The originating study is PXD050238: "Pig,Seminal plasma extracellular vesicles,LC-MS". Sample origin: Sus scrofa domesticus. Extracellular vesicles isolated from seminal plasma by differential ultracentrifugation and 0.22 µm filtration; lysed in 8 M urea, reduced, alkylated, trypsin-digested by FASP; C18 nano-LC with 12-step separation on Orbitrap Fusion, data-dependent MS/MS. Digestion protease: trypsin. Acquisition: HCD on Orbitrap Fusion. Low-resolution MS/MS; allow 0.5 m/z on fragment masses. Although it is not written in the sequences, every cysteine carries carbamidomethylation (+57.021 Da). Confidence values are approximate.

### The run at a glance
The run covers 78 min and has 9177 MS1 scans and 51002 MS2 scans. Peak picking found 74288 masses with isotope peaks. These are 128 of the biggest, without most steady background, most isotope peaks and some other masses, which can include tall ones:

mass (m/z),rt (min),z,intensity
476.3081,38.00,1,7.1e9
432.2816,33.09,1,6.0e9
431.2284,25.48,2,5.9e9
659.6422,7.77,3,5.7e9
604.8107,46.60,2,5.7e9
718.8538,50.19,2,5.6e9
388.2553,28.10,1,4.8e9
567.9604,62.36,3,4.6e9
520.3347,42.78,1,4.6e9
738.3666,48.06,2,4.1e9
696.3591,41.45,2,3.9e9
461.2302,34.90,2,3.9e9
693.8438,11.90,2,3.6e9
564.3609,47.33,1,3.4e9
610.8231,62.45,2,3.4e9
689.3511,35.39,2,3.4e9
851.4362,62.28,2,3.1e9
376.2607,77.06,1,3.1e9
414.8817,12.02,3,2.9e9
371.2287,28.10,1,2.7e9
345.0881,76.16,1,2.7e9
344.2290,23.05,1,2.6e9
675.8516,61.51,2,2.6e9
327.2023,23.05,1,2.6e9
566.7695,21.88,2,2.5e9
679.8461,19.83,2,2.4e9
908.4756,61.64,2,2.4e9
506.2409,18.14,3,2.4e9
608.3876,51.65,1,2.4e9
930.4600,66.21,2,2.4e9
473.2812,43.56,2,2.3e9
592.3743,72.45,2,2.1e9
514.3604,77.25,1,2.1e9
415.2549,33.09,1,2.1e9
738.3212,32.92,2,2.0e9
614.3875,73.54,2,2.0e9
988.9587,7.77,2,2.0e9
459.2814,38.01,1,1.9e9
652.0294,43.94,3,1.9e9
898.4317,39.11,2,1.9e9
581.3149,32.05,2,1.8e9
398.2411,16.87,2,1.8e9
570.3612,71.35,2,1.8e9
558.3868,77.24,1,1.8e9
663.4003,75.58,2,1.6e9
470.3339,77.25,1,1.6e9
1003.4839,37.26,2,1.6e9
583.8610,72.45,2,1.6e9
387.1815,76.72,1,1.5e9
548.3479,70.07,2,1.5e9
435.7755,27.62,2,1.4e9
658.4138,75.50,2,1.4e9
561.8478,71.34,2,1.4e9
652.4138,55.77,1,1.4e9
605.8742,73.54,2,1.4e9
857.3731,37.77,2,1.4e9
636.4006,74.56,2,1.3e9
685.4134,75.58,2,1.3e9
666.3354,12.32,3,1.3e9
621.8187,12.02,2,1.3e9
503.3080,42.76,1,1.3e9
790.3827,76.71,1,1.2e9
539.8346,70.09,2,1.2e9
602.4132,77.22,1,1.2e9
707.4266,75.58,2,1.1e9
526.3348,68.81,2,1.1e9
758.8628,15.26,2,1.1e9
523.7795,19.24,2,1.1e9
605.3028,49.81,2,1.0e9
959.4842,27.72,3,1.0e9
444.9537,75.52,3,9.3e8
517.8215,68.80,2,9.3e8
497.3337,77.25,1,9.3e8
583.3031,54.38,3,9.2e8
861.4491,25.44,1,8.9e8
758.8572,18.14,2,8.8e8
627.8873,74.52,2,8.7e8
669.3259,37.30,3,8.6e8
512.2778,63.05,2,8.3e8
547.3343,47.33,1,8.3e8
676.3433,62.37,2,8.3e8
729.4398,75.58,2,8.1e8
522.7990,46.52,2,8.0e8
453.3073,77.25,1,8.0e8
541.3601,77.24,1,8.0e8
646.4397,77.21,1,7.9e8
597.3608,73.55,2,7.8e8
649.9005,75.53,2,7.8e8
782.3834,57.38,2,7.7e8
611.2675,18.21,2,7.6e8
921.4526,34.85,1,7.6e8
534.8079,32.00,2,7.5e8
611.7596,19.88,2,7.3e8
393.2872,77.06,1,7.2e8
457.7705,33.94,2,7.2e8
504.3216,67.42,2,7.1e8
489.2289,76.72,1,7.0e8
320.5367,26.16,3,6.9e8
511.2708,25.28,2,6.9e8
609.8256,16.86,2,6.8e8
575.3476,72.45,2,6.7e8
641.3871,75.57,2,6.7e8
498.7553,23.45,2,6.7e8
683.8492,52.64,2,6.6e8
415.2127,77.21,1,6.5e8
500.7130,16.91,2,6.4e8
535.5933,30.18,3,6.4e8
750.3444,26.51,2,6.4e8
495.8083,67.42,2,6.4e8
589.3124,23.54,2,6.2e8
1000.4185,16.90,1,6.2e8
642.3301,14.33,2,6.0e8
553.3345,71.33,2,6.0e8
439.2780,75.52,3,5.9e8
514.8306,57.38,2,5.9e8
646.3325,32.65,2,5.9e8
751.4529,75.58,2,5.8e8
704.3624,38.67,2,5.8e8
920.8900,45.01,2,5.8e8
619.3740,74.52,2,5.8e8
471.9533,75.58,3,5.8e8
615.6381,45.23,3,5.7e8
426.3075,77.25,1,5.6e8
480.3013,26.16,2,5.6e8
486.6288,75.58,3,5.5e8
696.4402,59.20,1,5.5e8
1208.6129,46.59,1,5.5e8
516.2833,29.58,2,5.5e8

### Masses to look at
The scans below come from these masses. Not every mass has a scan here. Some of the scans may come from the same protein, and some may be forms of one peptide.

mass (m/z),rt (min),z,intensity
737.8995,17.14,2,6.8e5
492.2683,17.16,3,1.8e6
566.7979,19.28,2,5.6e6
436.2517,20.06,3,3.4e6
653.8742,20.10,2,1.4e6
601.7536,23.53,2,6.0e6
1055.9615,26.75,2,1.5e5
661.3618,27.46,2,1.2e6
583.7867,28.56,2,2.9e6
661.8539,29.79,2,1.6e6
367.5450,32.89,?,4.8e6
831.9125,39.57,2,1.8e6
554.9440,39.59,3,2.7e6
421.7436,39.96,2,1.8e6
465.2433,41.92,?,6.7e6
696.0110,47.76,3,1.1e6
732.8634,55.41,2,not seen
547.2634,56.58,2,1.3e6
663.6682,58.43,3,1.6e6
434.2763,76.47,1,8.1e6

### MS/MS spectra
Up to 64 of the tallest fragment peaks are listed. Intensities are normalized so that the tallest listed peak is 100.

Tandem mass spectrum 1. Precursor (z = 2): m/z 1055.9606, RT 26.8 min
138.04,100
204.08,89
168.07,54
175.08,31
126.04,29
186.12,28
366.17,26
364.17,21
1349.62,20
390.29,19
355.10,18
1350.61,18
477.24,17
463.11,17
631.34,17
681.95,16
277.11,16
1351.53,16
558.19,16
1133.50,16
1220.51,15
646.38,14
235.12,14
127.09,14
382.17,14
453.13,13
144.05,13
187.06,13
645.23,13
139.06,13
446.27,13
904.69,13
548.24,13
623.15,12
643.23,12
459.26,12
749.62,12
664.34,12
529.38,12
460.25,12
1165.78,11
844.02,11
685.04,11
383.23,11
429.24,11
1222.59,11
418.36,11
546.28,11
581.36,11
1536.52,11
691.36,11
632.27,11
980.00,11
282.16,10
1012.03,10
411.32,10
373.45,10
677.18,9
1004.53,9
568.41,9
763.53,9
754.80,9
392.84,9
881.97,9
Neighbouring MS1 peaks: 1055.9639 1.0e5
Likeliest peptide: VSM(+15.99)ELSVESEDEDVQNER (probable)
From: ABC transporter domain-containing protein (A0A8D0TL81)
Peak labels:
m/z 175.08: y1
m/z 187.06: b2
m/z 463.11: b4
m/z 546.28: y4
m/z 548.24: a5
m/z 558.19: b5-H2O or y9-H2O^2+
m/z 645.23: y5 or b6-H2O
m/z 1004.53: y8
m/z 1133.50: y9
m/z 1220.51: y10
m/z 1222.59: b11
m/z 1349.62: y11
m/z 1350.61: y11 M+1

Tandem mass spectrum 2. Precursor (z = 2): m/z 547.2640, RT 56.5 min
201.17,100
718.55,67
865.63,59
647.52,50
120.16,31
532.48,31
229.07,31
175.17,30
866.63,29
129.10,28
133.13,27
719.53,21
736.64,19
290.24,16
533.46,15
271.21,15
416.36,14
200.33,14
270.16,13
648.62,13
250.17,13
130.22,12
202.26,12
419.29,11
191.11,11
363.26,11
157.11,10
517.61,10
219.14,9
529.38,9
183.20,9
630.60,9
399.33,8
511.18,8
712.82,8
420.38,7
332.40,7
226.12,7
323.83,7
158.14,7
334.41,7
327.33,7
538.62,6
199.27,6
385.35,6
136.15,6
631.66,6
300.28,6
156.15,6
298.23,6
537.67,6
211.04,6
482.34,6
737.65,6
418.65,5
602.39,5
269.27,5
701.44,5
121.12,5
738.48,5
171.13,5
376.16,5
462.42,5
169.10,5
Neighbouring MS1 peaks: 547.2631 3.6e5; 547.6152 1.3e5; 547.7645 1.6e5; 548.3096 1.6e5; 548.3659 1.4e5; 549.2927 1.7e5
Likeliest peptide: DLFADLEDR (confident)
From: ABC transporter domain-containing protein (A0A8D0TL81)
Peak labels:
m/z 120.16: F immonium
m/z 157.11: y1-H2O
m/z 175.17: y1
m/z 201.17: a2
m/z 229.07: b2
m/z 290.24: y2
m/z 376.16: b3
m/z 419.29: y3
m/z 532.48: y4
m/z 647.52: y5
m/z 648.62: y5 M+1
m/z 701.44: y6-NH3
m/z 718.55: y6
m/z 719.53: y6 M+1
m/z 865.63: y7
m/z 866.63: y7 M+1

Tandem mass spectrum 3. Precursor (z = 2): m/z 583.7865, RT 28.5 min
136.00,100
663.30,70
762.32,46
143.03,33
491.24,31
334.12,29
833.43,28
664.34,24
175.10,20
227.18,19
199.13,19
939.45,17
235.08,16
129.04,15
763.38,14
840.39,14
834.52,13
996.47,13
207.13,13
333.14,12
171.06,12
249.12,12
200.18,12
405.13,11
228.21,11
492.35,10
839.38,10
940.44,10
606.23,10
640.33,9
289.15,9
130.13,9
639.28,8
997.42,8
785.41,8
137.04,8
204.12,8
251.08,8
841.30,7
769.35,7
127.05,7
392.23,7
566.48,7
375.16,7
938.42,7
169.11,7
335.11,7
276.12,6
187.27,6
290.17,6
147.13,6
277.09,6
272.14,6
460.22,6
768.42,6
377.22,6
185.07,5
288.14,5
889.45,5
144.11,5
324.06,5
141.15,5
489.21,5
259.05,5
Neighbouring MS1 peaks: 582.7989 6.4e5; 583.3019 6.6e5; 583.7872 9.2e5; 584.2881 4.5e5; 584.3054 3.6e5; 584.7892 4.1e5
Likeliest peptide: GIYAVGDVCGR (confident)
From: Glutathione reductase (GSR, A0A8D1Q9F8)
Peak labels:
m/z 136.00: Y immonium
m/z 143.03: a2
m/z 171.06: b2
m/z 175.10: y1
m/z 334.12: b3
m/z 375.16: y3-NH3
m/z 377.22: a4
m/z 392.23: y3
m/z 405.13: b4
m/z 491.24: y4
m/z 492.35: y4 M+1
m/z 606.23: y5
m/z 663.30: y6
m/z 664.34: y6 M+1
m/z 762.32: y7
m/z 763.38: y7 M+1
m/z 833.43: y8
m/z 834.52: y8 M+1
m/z 996.47: y9
m/z 997.42: y9 M+1

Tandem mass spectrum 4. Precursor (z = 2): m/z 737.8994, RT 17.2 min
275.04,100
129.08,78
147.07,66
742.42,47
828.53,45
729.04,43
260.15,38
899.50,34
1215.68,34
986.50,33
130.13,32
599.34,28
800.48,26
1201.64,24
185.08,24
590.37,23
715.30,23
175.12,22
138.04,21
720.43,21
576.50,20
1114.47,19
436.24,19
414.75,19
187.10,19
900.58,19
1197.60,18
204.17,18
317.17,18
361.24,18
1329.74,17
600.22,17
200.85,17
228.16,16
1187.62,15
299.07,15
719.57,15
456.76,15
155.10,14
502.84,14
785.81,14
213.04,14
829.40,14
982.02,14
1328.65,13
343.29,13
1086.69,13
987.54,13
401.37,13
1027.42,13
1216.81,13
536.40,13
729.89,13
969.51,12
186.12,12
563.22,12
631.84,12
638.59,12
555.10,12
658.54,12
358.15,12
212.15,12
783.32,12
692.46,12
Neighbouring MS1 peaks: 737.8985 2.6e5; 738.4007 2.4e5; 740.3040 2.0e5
Likeliest peptide: VSREENLASQTLK (confident)
From: ABC transporter domain-containing protein (A0A8D0TL81)
Peak labels:
m/z 129.08: y1-H2O
m/z 147.07: y1
m/z 187.10: b2
m/z 260.15: y2
m/z 343.29: b3
m/z 358.15: b6^2+
m/z 361.24: y3
m/z 414.75: b7^2+
m/z 715.30: b6
m/z 729.04: precursor-H2O^2+
m/z 828.53: b7
m/z 829.40: b7 M+1
m/z 899.50: b8
m/z 900.58: b8 M+1
m/z 969.51: b9-NH3
m/z 986.50: b9
m/z 987.54: b9 M+1
m/z 1114.47: b10
m/z 1187.62: a11
m/z 1197.60: b11-H2O
m/z 1215.68: b11
m/z 1216.81: b11 M+1
m/z 1328.65: b12

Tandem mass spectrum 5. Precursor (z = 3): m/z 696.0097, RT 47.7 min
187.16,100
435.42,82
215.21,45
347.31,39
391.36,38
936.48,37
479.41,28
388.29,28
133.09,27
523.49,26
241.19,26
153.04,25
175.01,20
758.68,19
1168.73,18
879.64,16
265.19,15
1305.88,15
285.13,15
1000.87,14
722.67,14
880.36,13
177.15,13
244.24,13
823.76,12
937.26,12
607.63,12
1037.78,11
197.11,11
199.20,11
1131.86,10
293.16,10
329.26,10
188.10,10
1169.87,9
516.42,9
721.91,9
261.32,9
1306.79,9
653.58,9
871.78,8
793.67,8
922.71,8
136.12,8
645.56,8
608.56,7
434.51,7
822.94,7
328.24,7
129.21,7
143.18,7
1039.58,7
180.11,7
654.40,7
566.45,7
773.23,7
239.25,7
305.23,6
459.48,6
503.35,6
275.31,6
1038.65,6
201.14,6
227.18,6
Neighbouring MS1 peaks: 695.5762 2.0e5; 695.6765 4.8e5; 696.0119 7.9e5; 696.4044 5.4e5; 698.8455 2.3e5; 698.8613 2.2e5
Likeliest peptide: TILLTTHHMDEADFLGDR selected as M+1 (confident)
From: ABC transporter domain-containing protein (A0A8D0TL81)
Peak labels:
m/z 187.16: a2
m/z 215.21: b2
m/z 328.24: b3
m/z 329.26: y3-H2O
m/z 347.31: y3
m/z 459.48: b8^2+
m/z 607.63: y5
m/z 653.58: y11^2+
m/z 721.91: y12^2+
m/z 793.67: y7
m/z 822.94: y14^2+
m/z 879.64: y15^2+
m/z 922.71: y8
m/z 1037.78: y9
m/z 1038.65: y9 M+1
m/z 1168.73: y10
m/z 1169.87: y10 M+1
m/z 1305.88: y11
m/z 1306.79: y11 M+1

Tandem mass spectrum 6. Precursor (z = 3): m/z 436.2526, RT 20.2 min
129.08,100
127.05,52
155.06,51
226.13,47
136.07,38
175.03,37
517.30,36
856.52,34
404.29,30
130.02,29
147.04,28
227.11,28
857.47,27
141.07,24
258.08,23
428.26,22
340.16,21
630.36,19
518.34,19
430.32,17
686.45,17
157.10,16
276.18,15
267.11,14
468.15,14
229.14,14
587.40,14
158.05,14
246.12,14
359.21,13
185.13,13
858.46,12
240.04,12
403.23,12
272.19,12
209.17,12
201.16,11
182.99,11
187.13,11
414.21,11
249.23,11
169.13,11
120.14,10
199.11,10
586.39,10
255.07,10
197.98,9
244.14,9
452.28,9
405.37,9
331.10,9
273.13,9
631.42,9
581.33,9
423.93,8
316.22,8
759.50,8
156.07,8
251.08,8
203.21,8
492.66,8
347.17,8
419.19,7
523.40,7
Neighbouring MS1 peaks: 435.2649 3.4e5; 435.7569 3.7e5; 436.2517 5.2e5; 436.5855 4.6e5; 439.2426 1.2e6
Likeliest peptide: GPAPKPELIGAEK (confident)
From: SH3 domain-containing kinase-binding protein 1 (A0A8D0MUQ0)
Peak labels:
m/z 127.05: a2
m/z 129.08: y1-H2O
m/z 147.04: y1
m/z 155.06: b2
m/z 226.13: b3
m/z 276.18: y2
m/z 347.17: y3
m/z 404.29: y4
m/z 405.37: y4 M+1
m/z 430.32: precursor-H2O^3+
m/z 452.28: b9^2+
m/z 492.66: y9^2+
m/z 517.30: y5
m/z 630.36: y6
m/z 631.42: y6 M+1
m/z 759.50: y7
m/z 856.52: y8

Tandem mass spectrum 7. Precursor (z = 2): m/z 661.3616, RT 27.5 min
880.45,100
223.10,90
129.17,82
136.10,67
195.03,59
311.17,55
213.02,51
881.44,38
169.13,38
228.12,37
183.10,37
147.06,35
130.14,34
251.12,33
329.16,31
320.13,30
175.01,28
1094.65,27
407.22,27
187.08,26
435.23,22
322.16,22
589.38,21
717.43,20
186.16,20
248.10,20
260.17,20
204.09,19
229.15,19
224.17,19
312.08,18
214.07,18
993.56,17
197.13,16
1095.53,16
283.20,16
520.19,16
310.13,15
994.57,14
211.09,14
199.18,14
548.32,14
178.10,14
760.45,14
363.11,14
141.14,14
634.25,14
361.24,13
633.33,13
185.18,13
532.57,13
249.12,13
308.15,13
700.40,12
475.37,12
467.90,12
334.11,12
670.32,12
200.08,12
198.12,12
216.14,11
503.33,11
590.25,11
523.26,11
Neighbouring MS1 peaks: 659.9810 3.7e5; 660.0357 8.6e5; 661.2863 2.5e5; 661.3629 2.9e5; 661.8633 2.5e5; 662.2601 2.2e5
Likeliest peptide: LNTIYQNNLTK (confident)
From: Glutathione reductase (GSR, A0A8D1Q9F8)
Peak labels:
m/z 129.17: y1-H2O
m/z 136.10: Y immonium
m/z 147.06: y1
m/z 211.09: b2-NH3
m/z 228.12: b2
m/z 248.10: y2
m/z 311.17: b3-H2O
m/z 329.16: b3
m/z 361.24: y3
m/z 475.37: y4
m/z 589.38: y5
m/z 700.40: y6-NH3
m/z 717.43: y6
m/z 880.45: y7
m/z 881.44: y7 M+1
m/z 993.56: y8
m/z 1094.65: y9
m/z 1095.53: y9 M+1

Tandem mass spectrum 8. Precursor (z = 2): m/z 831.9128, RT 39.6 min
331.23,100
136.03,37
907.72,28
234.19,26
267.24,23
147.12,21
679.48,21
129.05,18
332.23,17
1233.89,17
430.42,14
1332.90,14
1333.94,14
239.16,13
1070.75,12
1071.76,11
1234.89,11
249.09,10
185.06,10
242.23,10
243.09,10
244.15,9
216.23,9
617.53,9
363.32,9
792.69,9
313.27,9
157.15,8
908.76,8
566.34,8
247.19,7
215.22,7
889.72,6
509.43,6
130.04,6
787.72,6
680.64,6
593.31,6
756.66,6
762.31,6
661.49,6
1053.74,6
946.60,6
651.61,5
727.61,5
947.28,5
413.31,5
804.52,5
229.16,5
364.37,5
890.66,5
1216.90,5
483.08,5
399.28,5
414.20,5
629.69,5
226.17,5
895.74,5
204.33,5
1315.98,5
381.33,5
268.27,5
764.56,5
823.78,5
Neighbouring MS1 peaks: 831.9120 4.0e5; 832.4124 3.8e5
Likeliest peptide: HENQGILDYYVPSK (confident)
From: ABC transporter domain-containing protein (A0A8D0TL81)
Peak labels:
m/z 136.03: Y immonium
m/z 147.12: y1
m/z 216.23: y2-H2O
m/z 234.19: y2
m/z 239.16: a2
m/z 249.09: b2-H2O
m/z 267.24: b2
m/z 313.27: y3-H2O
m/z 331.23: y3
m/z 363.32: b3-H2O
m/z 381.33: b3
m/z 413.31: y4-NH3
m/z 430.42: y4
m/z 509.43: b4
m/z 566.34: b5
m/z 593.31: y5
m/z 617.53: b10^2+
m/z 651.61: a6
m/z 661.49: b6-H2O
m/z 679.48: b6
m/z 680.64: b6 M+1
m/z 756.66: y6
m/z 764.56: a7
m/z 792.69: b7
m/z 889.72: b8-H2O
m/z 907.72: b8
m/z 908.76: b8 M+1
m/z 1053.74: b9-NH3
m/z 1070.75: b9
m/z 1233.89: b10
m/z 1234.89: b10 M+1
m/z 1332.90: b11
m/z 1333.94: b11 M+1

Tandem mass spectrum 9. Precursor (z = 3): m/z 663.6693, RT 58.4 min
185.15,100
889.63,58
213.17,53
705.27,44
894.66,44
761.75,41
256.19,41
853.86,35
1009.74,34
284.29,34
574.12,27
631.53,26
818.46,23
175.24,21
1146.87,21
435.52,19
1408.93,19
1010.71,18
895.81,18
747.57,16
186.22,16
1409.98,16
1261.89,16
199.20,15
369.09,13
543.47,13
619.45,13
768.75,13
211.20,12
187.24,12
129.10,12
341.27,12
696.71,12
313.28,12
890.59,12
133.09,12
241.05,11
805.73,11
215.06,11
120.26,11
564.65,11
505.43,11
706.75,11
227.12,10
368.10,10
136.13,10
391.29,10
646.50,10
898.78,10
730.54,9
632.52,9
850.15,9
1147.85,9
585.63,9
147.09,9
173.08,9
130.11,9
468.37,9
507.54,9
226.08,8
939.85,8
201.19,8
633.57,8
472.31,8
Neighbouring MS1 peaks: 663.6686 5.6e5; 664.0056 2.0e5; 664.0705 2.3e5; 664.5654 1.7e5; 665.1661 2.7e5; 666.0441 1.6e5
Likeliest peptide: VLAAIIFDHDFQNSNER (confident)
From: ABC transporter domain-containing protein (A0A8D0TL81)
Peak labels:
m/z 120.26: F immonium
m/z 175.24: y1
m/z 185.15: a2
m/z 213.17: b2
m/z 256.19: a3
m/z 284.29: b3
m/z 468.37: b5
m/z 505.43: y4
m/z 574.12: y9^2+
m/z 619.45: y5
m/z 631.53: y10^2+
m/z 705.27: y11^2+
m/z 730.54: y6-NH3
m/z 747.57: y6
m/z 761.75: y12^2+
m/z 853.86: y14^2+
m/z 894.66: y7
m/z 895.81: y7 M+1
m/z 1009.74: y8
m/z 1010.71: y8 M+1
m/z 1146.87: y9
m/z 1147.85: y9 M+1
m/z 1261.89: y10
m/z 1408.93: y11
m/z 1409.98: y11 M+1

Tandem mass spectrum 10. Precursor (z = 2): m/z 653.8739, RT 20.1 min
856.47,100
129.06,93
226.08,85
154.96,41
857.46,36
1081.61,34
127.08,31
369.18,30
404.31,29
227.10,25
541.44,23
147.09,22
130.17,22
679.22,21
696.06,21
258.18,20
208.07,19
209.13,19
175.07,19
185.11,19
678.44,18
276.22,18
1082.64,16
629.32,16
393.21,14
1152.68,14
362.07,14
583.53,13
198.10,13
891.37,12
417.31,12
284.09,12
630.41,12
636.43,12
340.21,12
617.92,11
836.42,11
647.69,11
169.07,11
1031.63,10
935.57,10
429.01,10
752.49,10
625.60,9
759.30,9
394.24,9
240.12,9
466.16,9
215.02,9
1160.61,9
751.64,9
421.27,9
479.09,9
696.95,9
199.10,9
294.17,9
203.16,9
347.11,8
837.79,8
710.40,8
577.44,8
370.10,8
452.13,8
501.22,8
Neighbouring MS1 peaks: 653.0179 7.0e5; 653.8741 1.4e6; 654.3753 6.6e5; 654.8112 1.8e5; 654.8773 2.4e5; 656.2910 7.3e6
The same neutral mass as scan 6, in a different charge state and at about the same time. Recurring here: scan 6's b3, y1, y2, y3, y4, y6, y7 and y8.
Likeliest peptide: GPAPKPELIGAEK (confident)
From: SH3 domain-containing kinase-binding protein 1 (A0A8D0MUQ0)
Peak labels:
m/z 127.08: a2
m/z 129.06: y1-H2O
m/z 147.09: y1
m/z 154.96: b2
m/z 198.10: a3
m/z 208.07: b3-H2O
m/z 226.08: b3
m/z 258.18: y2-H2O
m/z 276.22: y2
m/z 347.11: y3
m/z 404.31: y4
m/z 541.44: y10^2+
m/z 625.60: y12^2+
m/z 630.41: y6
m/z 759.30: y7
m/z 856.47: y8
m/z 857.46: y8 M+1
m/z 1031.63: b11
m/z 1081.61: y10
m/z 1082.64: y10 M+1
m/z 1152.68: y11
m/z 1160.61: b12

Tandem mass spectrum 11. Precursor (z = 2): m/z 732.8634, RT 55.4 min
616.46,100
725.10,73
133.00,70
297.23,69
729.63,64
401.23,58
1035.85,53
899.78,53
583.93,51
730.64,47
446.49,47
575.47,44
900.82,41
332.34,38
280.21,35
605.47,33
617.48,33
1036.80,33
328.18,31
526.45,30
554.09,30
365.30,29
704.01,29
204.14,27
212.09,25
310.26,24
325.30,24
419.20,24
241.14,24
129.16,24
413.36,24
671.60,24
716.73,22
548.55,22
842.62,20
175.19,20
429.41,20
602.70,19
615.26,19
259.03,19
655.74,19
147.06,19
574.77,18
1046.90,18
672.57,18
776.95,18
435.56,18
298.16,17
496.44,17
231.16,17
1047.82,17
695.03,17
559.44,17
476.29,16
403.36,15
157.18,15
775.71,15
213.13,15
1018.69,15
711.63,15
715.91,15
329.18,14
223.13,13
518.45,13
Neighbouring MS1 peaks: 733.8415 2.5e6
Likeliest peptide: EECFGLLGLNGAGK (confident)
From: ABC transporter domain-containing protein (A0A8D0TL81)
Peak labels:
m/z 129.16: y1-H2O
m/z 147.06: y1
m/z 204.14: y2
m/z 231.16: a2
m/z 241.14: b2-H2O
m/z 259.03: b2
m/z 332.34: y4
m/z 401.23: b3-H2O
m/z 419.20: b3
m/z 429.41: y5-NH3
m/z 446.49: y5
m/z 559.44: y6
m/z 605.47: b5-H2O
m/z 616.46: y7
m/z 617.48: y7 M+1
m/z 729.63: y8
m/z 842.62: y9
m/z 899.78: y10
m/z 1046.90: y11

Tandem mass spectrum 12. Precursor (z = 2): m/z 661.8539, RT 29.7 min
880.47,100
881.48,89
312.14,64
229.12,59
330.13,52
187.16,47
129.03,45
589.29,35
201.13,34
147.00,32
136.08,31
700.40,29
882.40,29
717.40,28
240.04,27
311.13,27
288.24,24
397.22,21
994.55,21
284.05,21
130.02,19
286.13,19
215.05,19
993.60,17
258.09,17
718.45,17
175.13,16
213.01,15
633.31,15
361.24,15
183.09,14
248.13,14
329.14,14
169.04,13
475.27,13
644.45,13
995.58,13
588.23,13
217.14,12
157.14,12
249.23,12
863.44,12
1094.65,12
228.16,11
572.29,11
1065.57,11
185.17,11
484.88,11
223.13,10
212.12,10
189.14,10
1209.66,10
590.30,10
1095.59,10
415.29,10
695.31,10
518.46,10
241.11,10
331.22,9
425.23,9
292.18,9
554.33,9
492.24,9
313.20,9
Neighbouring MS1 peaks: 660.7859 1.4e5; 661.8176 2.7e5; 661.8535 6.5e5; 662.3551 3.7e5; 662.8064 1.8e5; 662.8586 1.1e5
Relative to scan 7, this peptide measures about 0.98 Da heavier. Recurring here: scan 7's y2, y3, y4, y5, y6, y7, y8 and y9.
Likeliest peptide: LN(+0.98)TIYQNNLTK (confident)
From: Glutathione reductase (GSR, A0A8D1Q9F8)
Peak labels:
m/z 129.03: y1-H2O
m/z 136.08: Y immonium
m/z 147.00: y1
m/z 201.13: a2
m/z 212.12: b2-NH3
m/z 229.12: b2
m/z 248.13: y2
m/z 312.14: b3-H2O
m/z 330.13: b3
m/z 361.24: y3
m/z 415.29: a4
m/z 425.23: b4-H2O
m/z 475.27: y4
m/z 572.29: y5-NH3
m/z 588.23: b5-H2O
m/z 589.29: y5
m/z 590.30: y5 M+1
m/z 700.40: y6-NH3
m/z 717.40: y6
m/z 718.45: y6 M+1
m/z 863.44: y7-NH3
m/z 880.47: y7
m/z 993.60: y8
m/z 1094.65: y9
m/z 1095.59: y9 M+1
m/z 1209.66: y10

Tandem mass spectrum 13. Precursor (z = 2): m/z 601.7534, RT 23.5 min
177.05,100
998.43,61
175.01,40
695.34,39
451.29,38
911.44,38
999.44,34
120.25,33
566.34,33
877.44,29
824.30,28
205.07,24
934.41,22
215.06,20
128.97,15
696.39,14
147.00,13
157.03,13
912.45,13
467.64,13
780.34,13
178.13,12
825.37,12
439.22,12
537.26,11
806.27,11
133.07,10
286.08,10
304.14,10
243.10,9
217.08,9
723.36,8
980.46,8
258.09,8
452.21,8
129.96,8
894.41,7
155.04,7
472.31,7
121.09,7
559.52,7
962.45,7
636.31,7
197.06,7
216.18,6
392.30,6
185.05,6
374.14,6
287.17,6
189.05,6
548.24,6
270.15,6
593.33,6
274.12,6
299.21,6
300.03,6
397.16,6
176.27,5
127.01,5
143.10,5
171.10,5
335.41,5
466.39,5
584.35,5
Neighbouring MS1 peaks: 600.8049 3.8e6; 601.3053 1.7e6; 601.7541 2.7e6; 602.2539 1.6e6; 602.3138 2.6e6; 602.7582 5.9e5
Likeliest peptide: GFSSEEDFER (confident)
From: ABC transporter domain-containing protein (A0A8D0TL81)
Peak labels:
m/z 120.25: F immonium
m/z 175.01: y1
m/z 177.05: a2
m/z 205.07: b2
m/z 274.12: b3-H2O
m/z 304.14: y2
m/z 451.29: y3
m/z 452.21: y3 M+1
m/z 548.24: y4-H2O
m/z 566.34: y4
m/z 695.34: y5
m/z 696.39: y5 M+1
m/z 806.27: y6-H2O
m/z 824.30: y6
m/z 825.37: y6 M+1
m/z 894.41: y7-NH3
m/z 911.44: y7
m/z 912.45: y7 M+1
m/z 980.46: y8-H2O
m/z 998.43: y8
m/z 999.44: y8 M+1

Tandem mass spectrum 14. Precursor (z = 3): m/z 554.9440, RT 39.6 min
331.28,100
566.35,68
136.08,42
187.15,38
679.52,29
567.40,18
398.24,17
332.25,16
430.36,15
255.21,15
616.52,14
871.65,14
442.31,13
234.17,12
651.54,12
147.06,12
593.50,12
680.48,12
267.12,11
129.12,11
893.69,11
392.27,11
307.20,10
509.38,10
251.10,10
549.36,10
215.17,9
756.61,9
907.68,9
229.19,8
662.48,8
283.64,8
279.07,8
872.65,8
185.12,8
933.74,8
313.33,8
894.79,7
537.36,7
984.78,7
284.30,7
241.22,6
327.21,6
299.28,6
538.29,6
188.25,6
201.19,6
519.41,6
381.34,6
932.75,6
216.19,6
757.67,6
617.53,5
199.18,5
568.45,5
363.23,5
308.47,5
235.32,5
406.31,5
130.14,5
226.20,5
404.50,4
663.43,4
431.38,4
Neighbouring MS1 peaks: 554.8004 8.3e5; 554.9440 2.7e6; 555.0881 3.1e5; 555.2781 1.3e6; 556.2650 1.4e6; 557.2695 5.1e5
The same neutral mass as scan 8, at another charge and at about the same time. Recurring here: that scan's b6, b8, y1, y2, y3, y4, y5 and y6.
Likeliest peptide: HENQGILDYYVPSK (confident)
From: ABC transporter domain-containing protein (A0A8D0TL81)
Peak labels:
m/z 129.12: y1-H2O
m/z 136.08: Y immonium
m/z 147.06: y1
m/z 234.17: y2
m/z 255.21: b4^2+
m/z 267.12: b2
m/z 283.64: b5^2+
m/z 313.33: y3-H2O
m/z 331.28: y3
m/z 363.23: b3-H2O
m/z 381.34: b3
m/z 430.36: y4
m/z 431.38: y4 M+1
m/z 509.38: b4
m/z 566.35: b5
m/z 567.40: b5 M+1
m/z 593.50: y5
m/z 662.48: b6-NH3
m/z 663.43: b6-NH3 M+1
m/z 679.52: b6
m/z 680.48: b6 M+1
m/z 756.61: y6
m/z 757.67: y6 M+1
m/z 871.65: y7
m/z 872.65: y7 M+1
m/z 907.68: b8
m/z 984.78: y8

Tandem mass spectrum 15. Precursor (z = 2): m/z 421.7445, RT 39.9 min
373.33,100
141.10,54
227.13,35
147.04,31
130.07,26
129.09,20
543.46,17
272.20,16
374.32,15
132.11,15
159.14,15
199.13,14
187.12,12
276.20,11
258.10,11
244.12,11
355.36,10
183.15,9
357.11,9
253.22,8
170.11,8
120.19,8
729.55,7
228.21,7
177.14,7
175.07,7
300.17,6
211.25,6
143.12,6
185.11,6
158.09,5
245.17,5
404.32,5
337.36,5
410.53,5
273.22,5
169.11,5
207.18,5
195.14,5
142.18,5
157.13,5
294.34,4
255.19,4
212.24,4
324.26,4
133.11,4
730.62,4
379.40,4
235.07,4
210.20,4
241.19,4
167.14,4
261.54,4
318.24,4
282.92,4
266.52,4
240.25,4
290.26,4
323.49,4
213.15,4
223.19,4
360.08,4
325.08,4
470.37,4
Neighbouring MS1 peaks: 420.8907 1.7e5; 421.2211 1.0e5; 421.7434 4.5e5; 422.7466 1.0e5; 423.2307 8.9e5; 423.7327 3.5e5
Likeliest peptide: LWGIPEK (confident)
From: ABC transporter domain-containing protein (A0A8D0TL81)
Peak labels:
m/z 129.09: y1-H2O
m/z 130.07: y1-NH3
m/z 147.04: y1
m/z 159.14: W immonium
m/z 244.12: y4^2+
m/z 258.10: y2-H2O
m/z 272.20: a2
m/z 276.20: y2
m/z 300.17: b2
m/z 355.36: y3-H2O
m/z 357.11: b3
m/z 373.33: y3
m/z 374.32: y3 M+1
m/z 470.37: b4
m/z 543.46: y5
m/z 729.55: y6
m/z 730.62: y6 M+1

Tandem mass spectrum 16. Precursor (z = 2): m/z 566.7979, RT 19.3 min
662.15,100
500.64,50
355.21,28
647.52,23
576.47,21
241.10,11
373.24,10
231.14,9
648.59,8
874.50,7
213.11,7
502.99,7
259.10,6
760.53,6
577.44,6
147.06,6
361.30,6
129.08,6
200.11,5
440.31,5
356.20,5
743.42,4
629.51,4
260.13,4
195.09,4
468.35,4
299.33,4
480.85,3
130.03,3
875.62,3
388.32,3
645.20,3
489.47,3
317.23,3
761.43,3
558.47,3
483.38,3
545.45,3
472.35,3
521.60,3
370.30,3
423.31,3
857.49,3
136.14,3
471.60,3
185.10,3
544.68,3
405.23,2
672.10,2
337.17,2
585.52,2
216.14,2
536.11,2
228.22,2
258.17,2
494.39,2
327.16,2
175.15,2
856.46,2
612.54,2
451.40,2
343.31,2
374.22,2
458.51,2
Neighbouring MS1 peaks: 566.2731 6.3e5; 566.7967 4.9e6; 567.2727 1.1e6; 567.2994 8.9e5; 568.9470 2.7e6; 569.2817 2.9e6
Compared with scan 4, this peptide measures about 342.20 Da lighter. Recurring here: scan 4's y1 and y3. Shifted by that mass: scan 4's b6 to 373.24 (b3 here).
Likeliest peptide: EENLASQTLK (confident)
From: ABC transporter domain-containing protein (A0A8D0TL81)
Peak labels:
m/z 147.06: y1
m/z 231.14: a2
m/z 241.10: b2-H2O
m/z 259.10: b2
m/z 343.31: y3-H2O
m/z 355.21: b3-H2O
m/z 361.30: y3
m/z 373.24: b3
m/z 374.22: b3 M+1
m/z 468.35: b4-H2O
m/z 472.35: y4-NH3
m/z 489.47: y4
m/z 576.47: y5
m/z 577.44: y5 M+1
m/z 647.52: y6
m/z 648.59: y6 M+1
m/z 760.53: y7
m/z 761.43: y7 M+1
m/z 857.49: y8-NH3
m/z 874.50: y8
m/z 875.62: y8 M+1

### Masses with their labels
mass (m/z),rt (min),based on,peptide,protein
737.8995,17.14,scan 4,VSREENLASQTLK,ABC transporter domain-containing protein (A0A8D0TL81)
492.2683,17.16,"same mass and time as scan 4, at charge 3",VSREENLASQTLK,ABC transporter domain-containing protein (A0A8D0TL81)
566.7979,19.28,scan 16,EENLASQTLK,ABC transporter domain-containing protein (A0A8D0TL81)
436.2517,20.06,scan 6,GPAPKPELIGAEK,SH3 domain-containing kinase-binding protein 1 (A0A8D0MUQ0)
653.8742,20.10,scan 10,GPAPKPELIGAEK,SH3 domain-containing kinase-binding protein 1 (A0A8D0MUQ0)
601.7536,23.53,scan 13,GFSSEEDFER,ABC transporter domain-containing protein (A0A8D0TL81)
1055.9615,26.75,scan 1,VSM(+15.99)ELSVESEDEDVQNER,ABC transporter domain-containing protein (A0A8D0TL81)
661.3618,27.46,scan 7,LNTIYQNNLTK,GSR
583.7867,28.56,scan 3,GIYAVGDVCGR,GSR
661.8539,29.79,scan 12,LN(+0.98)TIYQNNLTK,GSR
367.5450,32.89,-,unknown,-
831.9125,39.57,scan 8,HENQGILDYYVPSK,ABC transporter domain-containing protein (A0A8D0TL81)
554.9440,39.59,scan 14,HENQGILDYYVPSK,ABC transporter domain-containing protein (A0A8D0TL81)
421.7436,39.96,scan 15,LWGIPEK,ABC transporter domain-containing protein (A0A8D0TL81)
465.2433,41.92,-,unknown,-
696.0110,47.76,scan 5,TILLTTHHMDEADFLGDR selected as M+1,ABC transporter domain-containing protein (A0A8D0TL81)
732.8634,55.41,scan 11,EECFGLLGLNGAGK,ABC transporter domain-containing protein (A0A8D0TL81)
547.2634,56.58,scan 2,DLFADLEDR,ABC transporter domain-containing protein (A0A8D0TL81)
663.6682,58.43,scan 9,VLAAIIFDHDFQNSNER,ABC transporter domain-containing protein (A0A8D0TL81)
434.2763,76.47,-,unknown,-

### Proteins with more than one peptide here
- Scans 1, 2, 4, 5, 8, 9, 11, 13, 14, 15 and 16: 10 peptides of ABC transporter domain-containing protein (A0A8D0TL81). These scans cover residues 108-117, 128-144, 702-719, 795-803, 826-838, 1321-1338, 1381-1394, 1455-1461 and 1614-1627 of its 1674 residues.
- Scans 3, 7 and 12: 2 peptides of Glutathione reductase (GSR, A0A8D1Q9F8). These scans cover residues 151-161 and 366-376 of its 519 residues.